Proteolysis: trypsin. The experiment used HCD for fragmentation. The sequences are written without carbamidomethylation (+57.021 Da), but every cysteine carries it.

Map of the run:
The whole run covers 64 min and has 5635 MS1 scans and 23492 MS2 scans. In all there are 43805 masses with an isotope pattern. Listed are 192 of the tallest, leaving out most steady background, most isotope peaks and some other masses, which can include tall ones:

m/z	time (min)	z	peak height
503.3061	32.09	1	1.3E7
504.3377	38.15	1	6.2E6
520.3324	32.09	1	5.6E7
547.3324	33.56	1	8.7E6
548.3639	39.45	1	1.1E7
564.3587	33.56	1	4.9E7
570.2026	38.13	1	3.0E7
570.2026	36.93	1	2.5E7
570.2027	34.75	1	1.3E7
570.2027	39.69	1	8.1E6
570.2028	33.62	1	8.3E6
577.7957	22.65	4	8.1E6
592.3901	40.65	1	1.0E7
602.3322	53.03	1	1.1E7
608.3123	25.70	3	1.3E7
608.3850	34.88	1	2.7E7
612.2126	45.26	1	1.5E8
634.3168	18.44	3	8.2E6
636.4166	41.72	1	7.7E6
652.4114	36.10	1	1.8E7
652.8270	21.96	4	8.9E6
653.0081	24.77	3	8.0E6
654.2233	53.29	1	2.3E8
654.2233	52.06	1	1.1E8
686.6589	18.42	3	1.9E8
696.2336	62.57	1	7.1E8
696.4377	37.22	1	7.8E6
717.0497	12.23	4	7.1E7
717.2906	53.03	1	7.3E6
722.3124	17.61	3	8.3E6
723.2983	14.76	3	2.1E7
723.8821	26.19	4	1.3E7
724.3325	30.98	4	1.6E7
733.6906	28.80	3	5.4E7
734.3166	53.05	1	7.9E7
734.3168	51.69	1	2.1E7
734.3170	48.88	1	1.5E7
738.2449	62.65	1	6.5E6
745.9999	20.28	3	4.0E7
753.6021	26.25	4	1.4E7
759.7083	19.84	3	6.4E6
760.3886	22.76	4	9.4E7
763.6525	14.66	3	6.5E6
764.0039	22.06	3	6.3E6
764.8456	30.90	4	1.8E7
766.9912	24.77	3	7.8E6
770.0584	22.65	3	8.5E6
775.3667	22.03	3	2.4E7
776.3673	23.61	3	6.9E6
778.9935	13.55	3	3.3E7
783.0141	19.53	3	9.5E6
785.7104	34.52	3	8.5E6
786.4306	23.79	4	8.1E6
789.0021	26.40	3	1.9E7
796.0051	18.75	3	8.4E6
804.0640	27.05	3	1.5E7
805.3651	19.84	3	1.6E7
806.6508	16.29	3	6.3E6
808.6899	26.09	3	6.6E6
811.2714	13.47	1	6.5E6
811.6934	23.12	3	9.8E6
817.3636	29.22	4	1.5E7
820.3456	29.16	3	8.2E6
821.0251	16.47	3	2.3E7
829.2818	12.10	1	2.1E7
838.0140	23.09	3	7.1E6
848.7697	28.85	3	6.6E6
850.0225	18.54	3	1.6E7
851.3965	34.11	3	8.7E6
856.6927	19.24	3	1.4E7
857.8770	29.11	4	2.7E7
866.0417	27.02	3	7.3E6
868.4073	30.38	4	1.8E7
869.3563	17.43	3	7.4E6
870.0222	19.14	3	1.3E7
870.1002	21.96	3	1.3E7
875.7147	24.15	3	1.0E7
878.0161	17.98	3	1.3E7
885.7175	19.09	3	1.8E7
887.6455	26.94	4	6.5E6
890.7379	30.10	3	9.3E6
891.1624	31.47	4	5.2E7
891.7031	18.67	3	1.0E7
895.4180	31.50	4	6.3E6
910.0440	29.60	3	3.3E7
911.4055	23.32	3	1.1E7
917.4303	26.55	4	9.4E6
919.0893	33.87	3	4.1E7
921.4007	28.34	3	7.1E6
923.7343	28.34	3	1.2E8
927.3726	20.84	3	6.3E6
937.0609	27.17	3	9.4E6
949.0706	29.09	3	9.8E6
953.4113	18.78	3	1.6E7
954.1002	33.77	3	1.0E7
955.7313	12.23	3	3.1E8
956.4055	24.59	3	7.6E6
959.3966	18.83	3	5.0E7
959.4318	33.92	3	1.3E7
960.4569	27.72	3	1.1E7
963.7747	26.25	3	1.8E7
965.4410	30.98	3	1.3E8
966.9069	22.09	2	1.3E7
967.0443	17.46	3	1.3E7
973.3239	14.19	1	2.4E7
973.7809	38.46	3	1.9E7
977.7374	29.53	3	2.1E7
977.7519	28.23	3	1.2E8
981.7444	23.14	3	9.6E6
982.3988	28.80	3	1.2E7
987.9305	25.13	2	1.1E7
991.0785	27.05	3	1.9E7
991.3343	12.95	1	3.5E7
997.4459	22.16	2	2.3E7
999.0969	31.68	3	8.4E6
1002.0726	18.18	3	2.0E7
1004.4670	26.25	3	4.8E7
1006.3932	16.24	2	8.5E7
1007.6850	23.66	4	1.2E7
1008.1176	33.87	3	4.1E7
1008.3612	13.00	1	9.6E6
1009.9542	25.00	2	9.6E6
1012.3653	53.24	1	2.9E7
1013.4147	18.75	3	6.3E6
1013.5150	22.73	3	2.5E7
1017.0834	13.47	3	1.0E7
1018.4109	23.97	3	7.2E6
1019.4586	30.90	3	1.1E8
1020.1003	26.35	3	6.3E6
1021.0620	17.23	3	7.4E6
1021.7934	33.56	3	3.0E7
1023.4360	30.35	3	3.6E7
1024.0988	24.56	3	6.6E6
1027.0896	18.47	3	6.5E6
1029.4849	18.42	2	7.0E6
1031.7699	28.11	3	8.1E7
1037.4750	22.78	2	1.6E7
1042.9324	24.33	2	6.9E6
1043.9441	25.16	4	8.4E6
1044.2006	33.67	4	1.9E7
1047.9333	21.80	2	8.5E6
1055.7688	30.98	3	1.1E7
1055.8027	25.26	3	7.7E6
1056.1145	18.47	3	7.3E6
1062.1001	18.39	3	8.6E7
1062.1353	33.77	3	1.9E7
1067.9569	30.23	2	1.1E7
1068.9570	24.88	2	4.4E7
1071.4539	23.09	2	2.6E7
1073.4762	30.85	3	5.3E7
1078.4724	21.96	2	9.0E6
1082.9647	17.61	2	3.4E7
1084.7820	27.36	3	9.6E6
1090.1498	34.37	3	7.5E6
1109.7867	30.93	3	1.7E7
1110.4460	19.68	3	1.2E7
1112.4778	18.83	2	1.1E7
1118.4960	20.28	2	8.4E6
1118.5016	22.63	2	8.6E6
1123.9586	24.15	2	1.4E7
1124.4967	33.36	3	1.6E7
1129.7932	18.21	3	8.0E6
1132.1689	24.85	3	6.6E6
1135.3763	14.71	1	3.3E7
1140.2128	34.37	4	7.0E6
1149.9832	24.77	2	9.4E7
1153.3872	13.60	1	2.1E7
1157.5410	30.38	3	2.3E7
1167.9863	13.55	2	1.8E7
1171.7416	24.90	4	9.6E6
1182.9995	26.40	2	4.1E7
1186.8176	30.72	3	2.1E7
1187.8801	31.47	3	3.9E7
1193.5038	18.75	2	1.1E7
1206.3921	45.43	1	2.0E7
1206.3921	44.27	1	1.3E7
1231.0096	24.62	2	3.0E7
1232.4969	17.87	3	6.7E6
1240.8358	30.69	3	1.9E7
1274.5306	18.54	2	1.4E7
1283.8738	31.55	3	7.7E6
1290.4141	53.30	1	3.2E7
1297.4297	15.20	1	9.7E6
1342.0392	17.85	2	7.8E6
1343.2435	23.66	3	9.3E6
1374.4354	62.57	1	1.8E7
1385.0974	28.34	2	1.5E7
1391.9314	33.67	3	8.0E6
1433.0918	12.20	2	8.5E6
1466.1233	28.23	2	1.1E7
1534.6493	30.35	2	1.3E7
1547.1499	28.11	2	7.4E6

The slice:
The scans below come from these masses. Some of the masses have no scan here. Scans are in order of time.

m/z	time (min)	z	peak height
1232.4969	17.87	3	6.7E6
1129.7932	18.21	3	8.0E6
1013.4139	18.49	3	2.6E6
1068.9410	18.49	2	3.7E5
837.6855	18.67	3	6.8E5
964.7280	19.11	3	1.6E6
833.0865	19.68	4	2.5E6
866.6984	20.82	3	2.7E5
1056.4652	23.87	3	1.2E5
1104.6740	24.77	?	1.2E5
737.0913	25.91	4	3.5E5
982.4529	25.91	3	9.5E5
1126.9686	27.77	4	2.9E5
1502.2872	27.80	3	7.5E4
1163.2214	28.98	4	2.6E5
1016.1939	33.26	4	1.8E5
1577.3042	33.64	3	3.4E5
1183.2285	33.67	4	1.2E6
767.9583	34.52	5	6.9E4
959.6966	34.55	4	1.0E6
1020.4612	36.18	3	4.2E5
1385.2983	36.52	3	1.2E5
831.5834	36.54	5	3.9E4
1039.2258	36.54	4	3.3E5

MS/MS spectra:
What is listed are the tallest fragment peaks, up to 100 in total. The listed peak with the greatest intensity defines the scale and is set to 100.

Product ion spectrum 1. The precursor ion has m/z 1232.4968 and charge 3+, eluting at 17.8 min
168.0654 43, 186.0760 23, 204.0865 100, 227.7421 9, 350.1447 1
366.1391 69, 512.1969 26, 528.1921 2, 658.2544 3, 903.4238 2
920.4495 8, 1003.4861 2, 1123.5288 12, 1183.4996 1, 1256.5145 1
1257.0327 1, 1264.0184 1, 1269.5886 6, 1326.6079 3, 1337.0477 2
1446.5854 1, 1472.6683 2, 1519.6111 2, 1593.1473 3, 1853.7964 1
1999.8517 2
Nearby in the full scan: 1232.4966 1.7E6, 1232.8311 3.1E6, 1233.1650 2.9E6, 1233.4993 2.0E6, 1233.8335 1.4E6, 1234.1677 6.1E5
Assignment: none found

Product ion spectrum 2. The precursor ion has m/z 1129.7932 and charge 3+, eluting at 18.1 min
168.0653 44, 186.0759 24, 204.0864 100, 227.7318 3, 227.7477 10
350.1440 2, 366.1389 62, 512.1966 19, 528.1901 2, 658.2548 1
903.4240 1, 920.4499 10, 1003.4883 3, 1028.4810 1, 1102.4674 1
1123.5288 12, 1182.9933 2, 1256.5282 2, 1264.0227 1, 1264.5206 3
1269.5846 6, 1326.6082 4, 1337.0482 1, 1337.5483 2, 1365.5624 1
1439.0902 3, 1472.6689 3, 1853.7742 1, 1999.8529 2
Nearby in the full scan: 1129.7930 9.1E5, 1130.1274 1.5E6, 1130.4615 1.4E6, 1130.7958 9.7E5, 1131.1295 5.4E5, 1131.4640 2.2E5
Assignment: unassigned

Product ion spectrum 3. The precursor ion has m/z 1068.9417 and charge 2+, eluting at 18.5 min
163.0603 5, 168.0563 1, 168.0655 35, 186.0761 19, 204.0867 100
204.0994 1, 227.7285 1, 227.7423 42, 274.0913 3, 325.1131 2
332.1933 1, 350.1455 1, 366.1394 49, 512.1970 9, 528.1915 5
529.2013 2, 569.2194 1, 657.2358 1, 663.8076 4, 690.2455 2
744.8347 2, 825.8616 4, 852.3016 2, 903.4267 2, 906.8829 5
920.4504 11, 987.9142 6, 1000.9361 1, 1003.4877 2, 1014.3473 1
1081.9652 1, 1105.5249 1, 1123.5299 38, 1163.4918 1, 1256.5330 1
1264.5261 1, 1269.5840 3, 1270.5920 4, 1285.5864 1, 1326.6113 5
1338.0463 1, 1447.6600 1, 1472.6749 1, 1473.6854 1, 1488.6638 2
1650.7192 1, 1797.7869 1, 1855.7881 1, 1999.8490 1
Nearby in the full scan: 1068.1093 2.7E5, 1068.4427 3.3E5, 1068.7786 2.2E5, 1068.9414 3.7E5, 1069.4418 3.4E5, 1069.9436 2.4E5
Assignment: no peptide assigned

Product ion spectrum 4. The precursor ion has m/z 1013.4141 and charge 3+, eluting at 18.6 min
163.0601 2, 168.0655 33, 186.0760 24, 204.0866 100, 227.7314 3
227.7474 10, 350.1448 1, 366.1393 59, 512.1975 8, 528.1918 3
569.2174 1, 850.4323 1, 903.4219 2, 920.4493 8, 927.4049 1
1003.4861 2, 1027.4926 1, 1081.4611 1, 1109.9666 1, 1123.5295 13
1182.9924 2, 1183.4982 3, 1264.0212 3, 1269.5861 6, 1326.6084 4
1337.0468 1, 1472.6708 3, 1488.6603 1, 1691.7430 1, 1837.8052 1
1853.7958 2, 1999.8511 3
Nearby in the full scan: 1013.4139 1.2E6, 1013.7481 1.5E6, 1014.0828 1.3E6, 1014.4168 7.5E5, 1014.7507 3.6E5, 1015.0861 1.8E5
Assignment: not identified

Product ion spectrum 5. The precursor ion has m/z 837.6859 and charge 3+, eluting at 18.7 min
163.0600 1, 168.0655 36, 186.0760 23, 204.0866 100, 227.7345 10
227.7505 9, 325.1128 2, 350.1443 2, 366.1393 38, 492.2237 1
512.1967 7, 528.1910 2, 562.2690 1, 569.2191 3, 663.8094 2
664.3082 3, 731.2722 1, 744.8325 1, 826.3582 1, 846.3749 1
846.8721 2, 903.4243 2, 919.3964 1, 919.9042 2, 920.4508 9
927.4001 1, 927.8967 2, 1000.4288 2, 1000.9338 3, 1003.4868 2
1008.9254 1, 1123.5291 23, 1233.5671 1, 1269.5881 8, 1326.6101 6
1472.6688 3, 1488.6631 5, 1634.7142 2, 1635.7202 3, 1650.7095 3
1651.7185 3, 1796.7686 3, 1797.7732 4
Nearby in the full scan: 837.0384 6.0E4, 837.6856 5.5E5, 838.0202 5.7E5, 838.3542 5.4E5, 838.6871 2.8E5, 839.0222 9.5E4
Assignment: not identified

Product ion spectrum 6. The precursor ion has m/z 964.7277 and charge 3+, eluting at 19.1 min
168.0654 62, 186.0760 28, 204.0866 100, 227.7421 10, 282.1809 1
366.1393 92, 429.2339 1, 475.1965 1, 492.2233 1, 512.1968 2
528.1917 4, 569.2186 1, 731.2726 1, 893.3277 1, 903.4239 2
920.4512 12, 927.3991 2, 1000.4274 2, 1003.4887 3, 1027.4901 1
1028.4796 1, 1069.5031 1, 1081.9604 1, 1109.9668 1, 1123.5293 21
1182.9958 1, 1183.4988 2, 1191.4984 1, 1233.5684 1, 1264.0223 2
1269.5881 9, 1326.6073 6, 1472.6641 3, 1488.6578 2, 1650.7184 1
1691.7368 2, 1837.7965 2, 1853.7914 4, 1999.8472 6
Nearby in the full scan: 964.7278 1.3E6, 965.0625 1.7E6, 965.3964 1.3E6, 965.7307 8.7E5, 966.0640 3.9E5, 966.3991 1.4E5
Assignment: no confident match

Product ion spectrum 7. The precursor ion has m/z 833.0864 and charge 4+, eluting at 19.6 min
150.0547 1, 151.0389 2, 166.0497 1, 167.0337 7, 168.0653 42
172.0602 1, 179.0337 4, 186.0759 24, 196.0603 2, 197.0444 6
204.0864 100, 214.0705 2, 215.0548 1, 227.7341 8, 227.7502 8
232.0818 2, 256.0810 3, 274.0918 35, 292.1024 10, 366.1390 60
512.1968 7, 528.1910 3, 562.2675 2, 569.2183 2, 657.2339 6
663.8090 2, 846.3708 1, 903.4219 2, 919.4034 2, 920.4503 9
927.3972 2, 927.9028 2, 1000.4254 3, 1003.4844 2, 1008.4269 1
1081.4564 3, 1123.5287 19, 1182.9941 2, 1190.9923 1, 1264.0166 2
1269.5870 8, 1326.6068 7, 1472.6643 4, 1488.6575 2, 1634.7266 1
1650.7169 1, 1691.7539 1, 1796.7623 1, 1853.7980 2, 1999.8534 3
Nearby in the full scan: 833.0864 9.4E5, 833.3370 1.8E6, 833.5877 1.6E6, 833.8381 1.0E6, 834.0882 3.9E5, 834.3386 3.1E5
Assignment: none found

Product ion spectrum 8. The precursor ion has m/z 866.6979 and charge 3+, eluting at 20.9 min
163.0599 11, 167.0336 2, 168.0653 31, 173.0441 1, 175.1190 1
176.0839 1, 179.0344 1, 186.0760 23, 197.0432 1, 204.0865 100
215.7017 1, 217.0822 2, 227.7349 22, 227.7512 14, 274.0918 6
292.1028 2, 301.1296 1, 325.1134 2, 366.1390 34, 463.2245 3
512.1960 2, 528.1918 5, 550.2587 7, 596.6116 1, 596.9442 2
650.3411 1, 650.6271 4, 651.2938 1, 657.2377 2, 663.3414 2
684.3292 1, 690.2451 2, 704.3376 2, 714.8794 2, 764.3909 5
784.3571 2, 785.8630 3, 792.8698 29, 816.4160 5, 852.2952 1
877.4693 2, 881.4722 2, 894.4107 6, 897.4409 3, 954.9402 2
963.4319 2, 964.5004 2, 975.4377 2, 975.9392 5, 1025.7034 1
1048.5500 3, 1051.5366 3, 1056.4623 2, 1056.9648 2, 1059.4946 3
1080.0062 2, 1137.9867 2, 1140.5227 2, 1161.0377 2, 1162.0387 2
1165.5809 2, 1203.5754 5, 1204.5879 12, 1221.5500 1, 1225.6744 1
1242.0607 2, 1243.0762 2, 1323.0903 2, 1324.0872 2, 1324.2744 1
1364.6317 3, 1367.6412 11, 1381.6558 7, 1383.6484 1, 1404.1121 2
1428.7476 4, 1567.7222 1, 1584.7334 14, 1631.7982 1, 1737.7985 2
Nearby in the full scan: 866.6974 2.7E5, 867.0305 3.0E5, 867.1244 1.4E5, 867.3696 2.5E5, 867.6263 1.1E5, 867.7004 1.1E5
Assignment: SENSSLTLSSSNR with an N-glycan of about 1216 Da, composition not settled, probability 90%
Annotation: 168.0653 [HexNAc-2H2O oxonium]; 175.1190 [y1]; 186.0760 [HexNAc-H2O oxonium]; 204.0865 [HexNAc oxonium]; 217.0822 [b2]; 366.1390 [HexHexNAc oxonium]; 463.2245 [y4]; 528.1918 [Hex2HexNAc oxonium]; 550.2587 [y5]; 596.6116 [Y2+++]; 596.9442 [Y2+++ M+1]; 650.6271 [Y3+++]; 663.3414 [y6]; 764.3909 [y7]; 792.8698 [Y1++]; 877.4693 [y8]; 894.4107 [Y2++]; 964.5004 [y9]; 975.4377 [Y3++]; 975.9392 [Y3++ M+1]; 1051.5366 [y10]; 1056.4623 [Y4++]; 1056.9648 [Y4++ M+1]; 1165.5809 [y11]; 1381.6558 [Y0]; 1584.7334 [Y1]

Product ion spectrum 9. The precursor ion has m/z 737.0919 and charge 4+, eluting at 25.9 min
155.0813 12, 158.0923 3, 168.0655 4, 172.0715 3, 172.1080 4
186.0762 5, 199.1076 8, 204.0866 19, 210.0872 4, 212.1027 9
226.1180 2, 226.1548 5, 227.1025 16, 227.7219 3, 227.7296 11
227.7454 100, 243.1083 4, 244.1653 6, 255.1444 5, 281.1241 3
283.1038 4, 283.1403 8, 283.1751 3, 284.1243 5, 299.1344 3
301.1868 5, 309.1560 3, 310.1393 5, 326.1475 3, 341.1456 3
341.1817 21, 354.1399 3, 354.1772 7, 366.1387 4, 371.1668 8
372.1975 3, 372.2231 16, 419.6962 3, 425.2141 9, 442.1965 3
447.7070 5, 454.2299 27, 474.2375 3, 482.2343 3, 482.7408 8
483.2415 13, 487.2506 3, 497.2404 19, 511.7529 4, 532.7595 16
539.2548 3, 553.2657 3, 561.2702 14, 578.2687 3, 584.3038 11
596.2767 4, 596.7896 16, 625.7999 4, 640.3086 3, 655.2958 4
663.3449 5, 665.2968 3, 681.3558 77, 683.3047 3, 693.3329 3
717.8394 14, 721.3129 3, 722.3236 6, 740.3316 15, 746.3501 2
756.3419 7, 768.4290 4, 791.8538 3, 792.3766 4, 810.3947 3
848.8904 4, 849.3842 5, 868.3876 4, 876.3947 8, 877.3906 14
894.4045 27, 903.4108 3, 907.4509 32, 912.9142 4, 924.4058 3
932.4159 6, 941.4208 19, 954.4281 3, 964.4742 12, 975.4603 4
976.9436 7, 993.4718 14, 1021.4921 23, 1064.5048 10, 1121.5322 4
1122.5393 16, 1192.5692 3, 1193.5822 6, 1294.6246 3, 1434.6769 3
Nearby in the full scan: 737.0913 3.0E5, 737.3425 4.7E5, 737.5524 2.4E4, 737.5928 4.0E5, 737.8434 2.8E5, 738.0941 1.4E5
Assignment: GPGAAAGGGSGPGVAGAGNAGCTATGGPEPPDAGPK, probability 98%
Annotation: 155.0813 [b2]; 172.0715 [internal GN]; 199.1076 [internal PE-CO]; 212.1027 [b3]; 226.1180 [internal PGA]; 226.1548 [y2-H2O]; 227.1025 [internal PE]; 243.1083 [internal AGN]; 244.1653 [y2]; 255.1444 [a4]; 283.1403 [b4]; 283.1751 [y3-H2O]; 284.1243 [internal GPE]; 299.1344 [internal GSGP]; 301.1868 [y3]; 310.1393 [internal PPD]; 341.1456 [internal GGPE]; 341.1817 [y7++]; 354.1772 [b5]; 372.2231 [y4]; 425.2141 [b6]; 454.2299 [y9++]; 482.2343 [b7]; 482.7408 [y10++]; 487.2506 [y5]; 539.2548 [b8]; 553.2657 [y12-NH3++]; 578.2687 [b9-H2O]; 584.3038 [y6]; 596.2767 [b9]; 663.3449 [y7-H2O]; 665.2968 [b10-H2O]; 681.3558 [y7]; 683.3047 [b10]; 722.3236 [b11-H2O]; 740.3316 [b11]; 756.3419 [y16++]; 791.8538 [y17++]; 810.3947 [y8]; 848.8904 [y18++]; 868.3876 [y19-H2O++]; 876.3947 [b13-H2O]; 877.3906 [y19++]; 894.4045 [b13]; 907.4509 [y9]; 912.9142 [y20++]; 932.4159 [y21-H2O++]; 941.4208 [y21++]; 964.4742 [y10]; 975.4603 [b14-H2O]; 976.9436 [y22++]; 993.4718 [b14]; 1021.4921 [y11]; 1064.5048 [b15]; 1121.5322 [b16]; 1122.5393 [y12]; 1192.5692 [b17]; 1193.5822 [y13]; 1294.6246 [y14]; 1434.6769 [b20]

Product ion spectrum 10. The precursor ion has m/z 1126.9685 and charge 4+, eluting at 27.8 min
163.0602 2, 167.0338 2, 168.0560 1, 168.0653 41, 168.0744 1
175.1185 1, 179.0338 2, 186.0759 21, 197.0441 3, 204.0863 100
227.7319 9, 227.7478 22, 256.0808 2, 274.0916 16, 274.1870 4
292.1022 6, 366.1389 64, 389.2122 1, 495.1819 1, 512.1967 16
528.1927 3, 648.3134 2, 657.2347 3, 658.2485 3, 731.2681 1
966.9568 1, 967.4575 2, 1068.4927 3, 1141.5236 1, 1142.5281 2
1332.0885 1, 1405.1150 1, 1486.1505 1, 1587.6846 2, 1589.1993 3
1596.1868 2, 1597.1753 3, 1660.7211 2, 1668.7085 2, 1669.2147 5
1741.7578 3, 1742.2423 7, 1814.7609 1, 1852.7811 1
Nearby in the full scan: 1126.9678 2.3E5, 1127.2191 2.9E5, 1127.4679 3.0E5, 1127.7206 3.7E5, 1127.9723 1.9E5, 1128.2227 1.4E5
Assignment: SPQSNGTSGVEQICVDVR, glycosylated (about 2571 Da of glycan, composition uncertain), taking the precursor as the M+1 isotope peak, probability 90%
Annotation: 168.0653 [HexNAc-2H2O oxonium]; 175.1185 [y1]; 186.0759 [HexNAc-H2O oxonium]; 204.0863 [HexNAc oxonium]; 274.0916 [NeuAc-H2O oxonium]; 274.1870 [y2]; 292.1022 [NeuAc oxonium]; 366.1389 [HexHexNAc oxonium]; 389.2122 [y3]; 512.1967 [HexHexNAcFuc oxonium]; 528.1927 [Hex2HexNAc oxonium]; 648.3134 [y5]; 657.2347 [HexHexNAcNeuAc oxonium]; 966.9568 [Y0++]; 967.4575 [Y0++ M+1]; 1068.4927 [Y1++]; 1141.5236 [Y1+Fuc++]; 1332.0885 [Y4++]; 1741.7578 [b17-NH3]

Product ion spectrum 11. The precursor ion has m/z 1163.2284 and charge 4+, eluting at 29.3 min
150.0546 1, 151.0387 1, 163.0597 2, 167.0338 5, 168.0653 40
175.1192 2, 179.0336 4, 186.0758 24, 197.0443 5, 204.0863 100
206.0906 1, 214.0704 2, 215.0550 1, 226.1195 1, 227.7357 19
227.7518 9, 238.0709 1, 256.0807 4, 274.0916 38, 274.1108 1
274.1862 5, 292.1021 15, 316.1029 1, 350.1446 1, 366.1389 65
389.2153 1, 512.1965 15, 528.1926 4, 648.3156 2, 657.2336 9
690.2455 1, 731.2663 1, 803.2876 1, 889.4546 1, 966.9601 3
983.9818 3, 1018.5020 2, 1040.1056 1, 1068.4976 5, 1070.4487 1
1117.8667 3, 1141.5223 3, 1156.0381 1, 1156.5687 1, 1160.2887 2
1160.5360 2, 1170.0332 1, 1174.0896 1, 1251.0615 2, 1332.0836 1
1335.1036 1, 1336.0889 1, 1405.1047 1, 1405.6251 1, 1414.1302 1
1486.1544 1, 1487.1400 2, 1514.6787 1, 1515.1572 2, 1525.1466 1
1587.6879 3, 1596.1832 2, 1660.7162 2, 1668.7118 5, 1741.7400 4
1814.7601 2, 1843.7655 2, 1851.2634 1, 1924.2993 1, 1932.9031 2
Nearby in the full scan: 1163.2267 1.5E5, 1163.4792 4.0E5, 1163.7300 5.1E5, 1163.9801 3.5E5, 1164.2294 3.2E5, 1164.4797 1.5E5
Assignment: SPQSN(HexNAc5Hex6Fuc1NeuAc2)GTSGVEQICVDVR via the M+1 peak, probability 90%
Annotation: 168.0653 [HexNAc-2H2O oxonium]; 175.1192 [y1]; 186.0758 [HexNAc-H2O oxonium]; 204.0863 [HexNAc oxonium]; 226.1195 [internal PQ]; 274.0916 [NeuAc-H2O oxonium]; 274.1862 [y2]; 292.1021 [NeuAc oxonium]; 366.1389 [HexHexNAc oxonium]; 389.2153 [y3]; 512.1965 [HexHexNAcFuc oxonium]; 528.1926 [Hex2HexNAc oxonium]; 648.3156 [y5]; 657.2336 [HexHexNAcNeuAc oxonium]; 889.4546 [y7]; 966.9601 [Y0++]; 1018.5020 [y8]; 1068.4976 [Y1++]; 1141.5223 [Y1+Fuc++]; 1170.0332 [Y2++]; 1251.0615 [Y3++]; 1332.0836 [Y4++]; 1932.9031 [Y0]

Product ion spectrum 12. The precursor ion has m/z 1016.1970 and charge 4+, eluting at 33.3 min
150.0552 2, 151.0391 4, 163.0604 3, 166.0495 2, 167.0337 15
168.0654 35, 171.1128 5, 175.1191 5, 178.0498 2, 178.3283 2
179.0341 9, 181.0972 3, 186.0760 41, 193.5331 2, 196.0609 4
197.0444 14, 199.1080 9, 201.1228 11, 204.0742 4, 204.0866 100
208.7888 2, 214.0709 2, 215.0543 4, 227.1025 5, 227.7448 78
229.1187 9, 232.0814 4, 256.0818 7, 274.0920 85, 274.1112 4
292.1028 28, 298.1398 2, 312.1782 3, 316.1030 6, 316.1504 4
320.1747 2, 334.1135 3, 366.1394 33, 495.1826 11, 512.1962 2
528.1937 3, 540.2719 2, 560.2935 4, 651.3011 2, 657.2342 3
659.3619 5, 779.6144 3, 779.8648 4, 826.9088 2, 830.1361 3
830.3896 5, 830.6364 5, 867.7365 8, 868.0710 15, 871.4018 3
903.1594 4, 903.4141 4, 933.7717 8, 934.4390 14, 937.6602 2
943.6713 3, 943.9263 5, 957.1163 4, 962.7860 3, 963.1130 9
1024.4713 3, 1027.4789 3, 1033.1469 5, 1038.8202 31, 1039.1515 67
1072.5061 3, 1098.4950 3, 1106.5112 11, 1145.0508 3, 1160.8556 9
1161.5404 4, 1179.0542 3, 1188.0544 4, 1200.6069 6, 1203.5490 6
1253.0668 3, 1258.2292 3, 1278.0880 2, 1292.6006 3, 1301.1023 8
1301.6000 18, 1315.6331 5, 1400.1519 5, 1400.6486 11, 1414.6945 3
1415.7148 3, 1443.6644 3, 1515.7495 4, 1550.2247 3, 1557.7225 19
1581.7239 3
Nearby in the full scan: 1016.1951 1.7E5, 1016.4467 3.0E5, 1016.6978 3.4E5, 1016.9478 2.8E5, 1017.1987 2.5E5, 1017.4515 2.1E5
Assignment: DLSPTPESSGSFQEHTVDGENQIVFTHR with O-linked sugar of composition HexNAc1Hex1NeuAc2 (+947.323 Da) (unlocalised), probability 90%
Annotation: 168.0654 [HexNAc-2H2O oxonium]; 171.1128 [internal PT-CO]; 175.1191 [y1]; 181.0972 [internal PT-H2O]; 186.0760 [HexNAc-H2O oxonium]; 199.1080 [internal PT]; 201.1228 [a2]; 204.0866 [HexNAc oxonium]; 227.1025 [internal PE]; 229.1187 [b2]; 274.0920 [NeuAc-H2O oxonium]; 292.1028 [NeuAc oxonium]; 298.1398 [b3-H2O]; 312.1782 [y2]; 316.1504 [b3]; 366.1394 [HexHexNAc oxonium]; 560.2935 [y4]; 657.2342 [HexHexNAcNeuAc oxonium]; 659.3619 [y5]; 826.9088 [y14++]; 830.1361 [Y1++++]; 830.3896 [Y1++++ M+1]; 830.6364 [Y1++++ M+2]; 867.7365 [y23+++]; 868.0710 [y23+++ M+1]; 933.7717 [y25+++]; 962.7860 [y26+++]; 963.1130 [y26+++ M+1]; 1038.8202 [Y0+++]; 1039.1515 [Y0+++ M+1]; 1072.5061 [y18++]; 1106.5112 [Y1+++]; 1179.0542 [y21-H2O++]; 1188.0544 [y21++]; 1200.6069 [y10]; 1278.0880 [b24++]; 1292.6006 [y23-NH3++]; 1301.1023 [y23++]; 1301.6000 [y23++ M+1]; 1315.6331 [y11]; 1400.1519 [y25++]; 1400.6486 [y25++ M+1]; 1414.6945 [y12]; 1443.6644 [y26++]; 1515.7495 [y13]; 1557.7225 [Y0++]

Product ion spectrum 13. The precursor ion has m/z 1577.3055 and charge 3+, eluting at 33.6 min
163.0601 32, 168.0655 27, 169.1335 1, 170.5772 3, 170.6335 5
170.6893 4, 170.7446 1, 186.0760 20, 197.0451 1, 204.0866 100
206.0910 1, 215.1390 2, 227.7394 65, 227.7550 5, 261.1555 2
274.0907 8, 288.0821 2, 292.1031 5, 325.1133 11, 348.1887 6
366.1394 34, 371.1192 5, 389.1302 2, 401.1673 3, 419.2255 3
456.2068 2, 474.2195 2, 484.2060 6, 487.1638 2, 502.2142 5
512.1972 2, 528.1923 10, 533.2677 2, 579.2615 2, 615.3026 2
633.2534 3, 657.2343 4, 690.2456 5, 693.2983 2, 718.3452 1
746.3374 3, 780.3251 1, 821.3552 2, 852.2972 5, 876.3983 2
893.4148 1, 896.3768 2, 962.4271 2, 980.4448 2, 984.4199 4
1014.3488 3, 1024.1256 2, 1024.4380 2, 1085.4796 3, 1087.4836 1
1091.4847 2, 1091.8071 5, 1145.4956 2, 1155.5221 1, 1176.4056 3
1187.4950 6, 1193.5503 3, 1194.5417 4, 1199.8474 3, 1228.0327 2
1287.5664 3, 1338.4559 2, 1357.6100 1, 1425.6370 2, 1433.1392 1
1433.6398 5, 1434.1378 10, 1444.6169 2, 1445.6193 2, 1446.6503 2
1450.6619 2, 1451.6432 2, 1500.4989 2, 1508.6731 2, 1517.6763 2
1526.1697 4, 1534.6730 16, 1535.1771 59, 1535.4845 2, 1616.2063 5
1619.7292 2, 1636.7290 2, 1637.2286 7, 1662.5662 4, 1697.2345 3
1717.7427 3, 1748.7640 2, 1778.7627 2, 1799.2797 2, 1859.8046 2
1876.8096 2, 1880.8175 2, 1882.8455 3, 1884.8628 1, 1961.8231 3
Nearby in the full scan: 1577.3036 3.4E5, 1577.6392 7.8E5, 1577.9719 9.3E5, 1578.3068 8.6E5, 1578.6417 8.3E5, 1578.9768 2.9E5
Assignment: IDGDTIMFSNVQESSSAVYQCNASNK carrying about 1865 Da of N-glycan of unsettled composition, probability 90%
Annotation: 168.0655 [HexNAc-2H2O oxonium]; 186.0760 [HexNAc-H2O oxonium]; 204.0866 [HexNAc oxonium]; 215.1390 [internal TI]; 261.1555 [y2]; 288.0821 [internal DGD]; 348.1887 [y3]; 366.1394 [HexHexNAc oxonium]; 389.1302 [internal DGDT]; 401.1673 [b4]; 419.2255 [y4]; 474.2195 [a5]; 484.2060 [b5-H2O]; 502.2142 [b5]; 528.1923 [Hex2HexNAc oxonium]; 533.2677 [y5]; 615.3026 [b6]; 693.2983 [y6]; 718.3452 [a7]; 746.3374 [b7]; 821.3552 [y7]; 893.4148 [b8]; 962.4271 [b9-H2O]; 980.4448 [b9]; 984.4199 [y8]; 1193.5503 [b11]; 1433.1392 [Y0++]; 1433.6398 [b13-NH3]; 1450.6619 [b13]; 1534.6730 [Y1++]

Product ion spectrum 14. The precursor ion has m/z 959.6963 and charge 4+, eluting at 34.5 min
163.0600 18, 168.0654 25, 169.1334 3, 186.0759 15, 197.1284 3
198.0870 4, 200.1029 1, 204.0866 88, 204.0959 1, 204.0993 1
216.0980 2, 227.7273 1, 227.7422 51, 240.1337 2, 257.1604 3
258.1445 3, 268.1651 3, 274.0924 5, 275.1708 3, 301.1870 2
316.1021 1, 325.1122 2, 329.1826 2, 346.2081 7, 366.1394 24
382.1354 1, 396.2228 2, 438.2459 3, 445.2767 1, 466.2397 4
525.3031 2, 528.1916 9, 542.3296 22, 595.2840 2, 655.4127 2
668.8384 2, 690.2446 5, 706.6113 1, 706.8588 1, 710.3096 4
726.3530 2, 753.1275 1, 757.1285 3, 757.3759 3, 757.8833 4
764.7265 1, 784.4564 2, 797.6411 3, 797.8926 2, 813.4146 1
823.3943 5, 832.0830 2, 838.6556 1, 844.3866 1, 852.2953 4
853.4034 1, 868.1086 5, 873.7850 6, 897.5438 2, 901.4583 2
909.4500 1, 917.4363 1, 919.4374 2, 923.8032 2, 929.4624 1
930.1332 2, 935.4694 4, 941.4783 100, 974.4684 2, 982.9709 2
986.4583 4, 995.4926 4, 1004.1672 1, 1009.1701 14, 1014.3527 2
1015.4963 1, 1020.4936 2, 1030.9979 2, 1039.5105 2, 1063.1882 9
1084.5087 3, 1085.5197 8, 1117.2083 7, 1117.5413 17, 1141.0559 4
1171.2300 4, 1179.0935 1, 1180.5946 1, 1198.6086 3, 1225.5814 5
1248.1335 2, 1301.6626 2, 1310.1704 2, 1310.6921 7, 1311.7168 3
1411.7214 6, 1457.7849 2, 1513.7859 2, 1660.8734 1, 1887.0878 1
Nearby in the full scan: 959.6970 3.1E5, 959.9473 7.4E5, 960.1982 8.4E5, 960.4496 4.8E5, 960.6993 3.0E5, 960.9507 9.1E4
Assignment: GSALHEDIYVLHDN(HexNAc2Hex5)GTLEIPVAQK, probability 90%
Annotation: 168.0654 [HexNAc-2H2O oxonium]; 169.1334 [internal PV-CO]; 186.0759 [HexNAc-H2O oxonium]; 197.1284 [internal PV]; 198.0870 [b3-H2O]; 200.1029 [internal AQ]; 204.0866 [HexNAc oxonium]; 216.0980 [b3]; 257.1604 [y2-H2O]; 258.1445 [y2-NH3]; 268.1651 [internal PVA]; 275.1708 [y2]; 301.1870 [a4]; 329.1826 [b4]; 346.2081 [y3]; 366.1394 [HexHexNAc oxonium]; 382.1354 [internal HED]; 396.2228 [internal PVAQ]; 438.2459 [a5]; 445.2767 [y4]; 466.2397 [b5]; 525.3031 [y5-NH3]; 528.1916 [Hex2HexNAc oxonium]; 542.3296 [y5]; 595.2840 [b6]; 655.4127 [y6]; 710.3096 [b7]; 757.1285 [Y2++++]; 757.3759 [Y2++++ M+1]; 784.4564 [y7]; 797.6411 [Y3++++]; 797.8926 [Y3++++ M+1]; 823.3943 [b8]; 873.7850 [Y0+++]; 897.5438 [y8]; 909.4500 [b17-H2O++]; 941.4783 [Y1+++]; 982.9709 [b18++]; 986.4583 [b9]; 1009.1701 [Y2+++]; 1030.9979 [b19-NH3++]; 1039.5105 [b19++]; 1063.1882 [Y3+++]; 1085.5197 [b10]; 1117.2083 [Y4+++]; 1117.5413 [Y4+++ M+1]; 1171.2300 [Y5+++]; 1180.5946 [b11-H2O]; 1198.6086 [b11]; 1310.1704 [Y0++]; 1411.7214 [Y1++]

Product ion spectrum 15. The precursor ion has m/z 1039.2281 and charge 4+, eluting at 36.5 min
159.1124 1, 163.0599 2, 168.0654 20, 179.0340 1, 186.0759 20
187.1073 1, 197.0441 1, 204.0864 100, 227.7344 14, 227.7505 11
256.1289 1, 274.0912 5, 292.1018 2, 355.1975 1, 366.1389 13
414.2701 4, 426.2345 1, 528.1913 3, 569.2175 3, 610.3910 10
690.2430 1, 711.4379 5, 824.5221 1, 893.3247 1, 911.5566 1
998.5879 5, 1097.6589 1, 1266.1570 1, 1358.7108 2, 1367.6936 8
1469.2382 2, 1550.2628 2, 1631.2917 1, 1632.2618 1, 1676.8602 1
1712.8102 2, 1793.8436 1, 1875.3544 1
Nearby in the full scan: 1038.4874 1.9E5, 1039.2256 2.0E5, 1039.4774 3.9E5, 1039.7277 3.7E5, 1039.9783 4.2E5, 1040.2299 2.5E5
Assignment: SVSVAAGDSATLNCTVSSLTPVGPIK with an N-glycan of about 1623 Da, composition not settled, probability 90%
Annotation: 159.1124 [a2]; 168.0654 [HexNAc-2H2O oxonium]; 186.0759 [HexNAc-H2O oxonium]; 187.1073 [b2]; 204.0864 [HexNAc oxonium]; 256.1289 [b3-H2O]; 355.1975 [b4-H2O]; 366.1389 [HexHexNAc oxonium]; 414.2701 [y4]; 426.2345 [b5-H2O]; 528.1913 [Hex2HexNAc oxonium]; 610.3910 [y6]; 711.4379 [y7]; 824.5221 [y8]; 911.5566 [y9]; 998.5879 [y10]; 1097.6589 [y11]; 1266.1570 [Y0++]; 1367.6936 [Y1++]; 1469.2382 [Y2++]; 1550.2628 [Y3++]; 1631.2917 [Y4++]

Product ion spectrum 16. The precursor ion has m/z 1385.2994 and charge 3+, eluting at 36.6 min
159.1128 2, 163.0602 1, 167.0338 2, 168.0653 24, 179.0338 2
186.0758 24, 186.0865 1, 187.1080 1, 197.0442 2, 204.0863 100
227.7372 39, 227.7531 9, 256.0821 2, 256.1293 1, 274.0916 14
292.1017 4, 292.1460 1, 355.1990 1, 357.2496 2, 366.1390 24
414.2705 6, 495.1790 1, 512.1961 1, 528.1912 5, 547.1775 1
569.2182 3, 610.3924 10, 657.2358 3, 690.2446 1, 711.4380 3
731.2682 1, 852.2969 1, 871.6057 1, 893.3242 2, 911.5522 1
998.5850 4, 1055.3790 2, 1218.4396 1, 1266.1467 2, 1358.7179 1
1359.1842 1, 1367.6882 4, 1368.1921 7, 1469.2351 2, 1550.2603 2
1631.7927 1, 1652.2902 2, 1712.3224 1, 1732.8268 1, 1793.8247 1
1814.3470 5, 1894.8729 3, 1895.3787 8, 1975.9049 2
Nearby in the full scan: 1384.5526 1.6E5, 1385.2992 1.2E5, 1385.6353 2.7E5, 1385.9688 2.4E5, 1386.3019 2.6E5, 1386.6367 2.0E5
Assignment: SVSVAAGDSATLNCTVSSLTPVGPIK with an N-glycan of about 1623 Da, composition not settled, probability 90%
Annotation: 159.1128 [a2]; 168.0653 [HexNAc-2H2O oxonium]; 186.0758 [HexNAc-H2O oxonium]; 187.1080 [b2]; 204.0863 [HexNAc oxonium]; 256.1293 [b3-H2O]; 355.1990 [b4-H2O]; 357.2496 [y3]; 366.1390 [HexHexNAc oxonium]; 414.2705 [y4]; 528.1912 [Hex2HexNAc oxonium]; 610.3924 [y6]; 711.4380 [y7]; 911.5522 [y9]; 998.5850 [y10]; 1266.1467 [Y0++]; 1358.7179 [y13]; 1367.6882 [Y1++]; 1368.1921 [Y1++ M+1]; 1469.2351 [Y2++]; 1550.2603 [Y3++]; 1712.3224 [Y5++]

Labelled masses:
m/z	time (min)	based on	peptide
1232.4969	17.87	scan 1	unlabelled
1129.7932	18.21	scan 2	unlabelled
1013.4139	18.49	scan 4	unlabelled
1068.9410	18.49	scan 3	unlabelled
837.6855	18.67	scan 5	unlabelled
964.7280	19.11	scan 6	unlabelled
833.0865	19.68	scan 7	unlabelled
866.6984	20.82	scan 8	SENSSLTLSSSNR carrying about 1216 Da of N-glycan of unsettled composition
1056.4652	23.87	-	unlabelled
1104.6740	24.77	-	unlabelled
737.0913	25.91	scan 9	GPGAAAGGGSGPGVAGAGNAGCTATGGPEPPDAGPK
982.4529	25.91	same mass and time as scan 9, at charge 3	GPGAAAGGGSGPGVAGAGNAGCTATGGPEPPDAGPK
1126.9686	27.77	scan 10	SPQSNGTSGVEQICVDVR with an N-glycan of about 2571 Da, composition not settled, taking the precursor as the M+1 isotope peak
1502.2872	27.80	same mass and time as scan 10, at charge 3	SPQSNGTSGVEQICVDVR plus an N-glycan near 2571 Da; its composition is open, taking the precursor as the M+1 isotope peak
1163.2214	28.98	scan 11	SPQSN(HexNAc5Hex6Fuc1NeuAc2)GTSGVEQICVDVR via the M+1 peak
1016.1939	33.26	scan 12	DLSPTPESSGSFQEHTVDGENQIVFTHR with O-linked sugar of composition HexNAc1Hex1NeuAc2 (+947.323 Da); the site is not settled
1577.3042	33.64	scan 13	IDGDTIMFSNVQESSSAVYQCNASNK plus an N-glycan near 1865 Da; its composition is open
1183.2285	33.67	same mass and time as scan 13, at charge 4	IDGDTIMFSNVQESSSAVYQCNASNK plus an N-glycan near 1865 Da; its composition is open
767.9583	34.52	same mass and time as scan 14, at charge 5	GSALHEDIYVLHDN(HexNAc2Hex5)GTLEIPVAQK
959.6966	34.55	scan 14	GSALHEDIYVLHDN(HexNAc2Hex5)GTLEIPVAQK
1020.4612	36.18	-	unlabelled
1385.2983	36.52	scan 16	SVSVAAGDSATLNCTVSSLTPVGPIK carrying about 1623 Da of N-glycan of unsettled composition
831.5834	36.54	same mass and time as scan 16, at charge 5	SVSVAAGDSATLNCTVSSLTPVGPIK with an N-glycan of about 1623 Da, composition not settled
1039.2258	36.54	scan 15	SVSVAAGDSATLNCTVSSLTPVGPIK carrying about 1623 Da of N-glycan of unsettled composition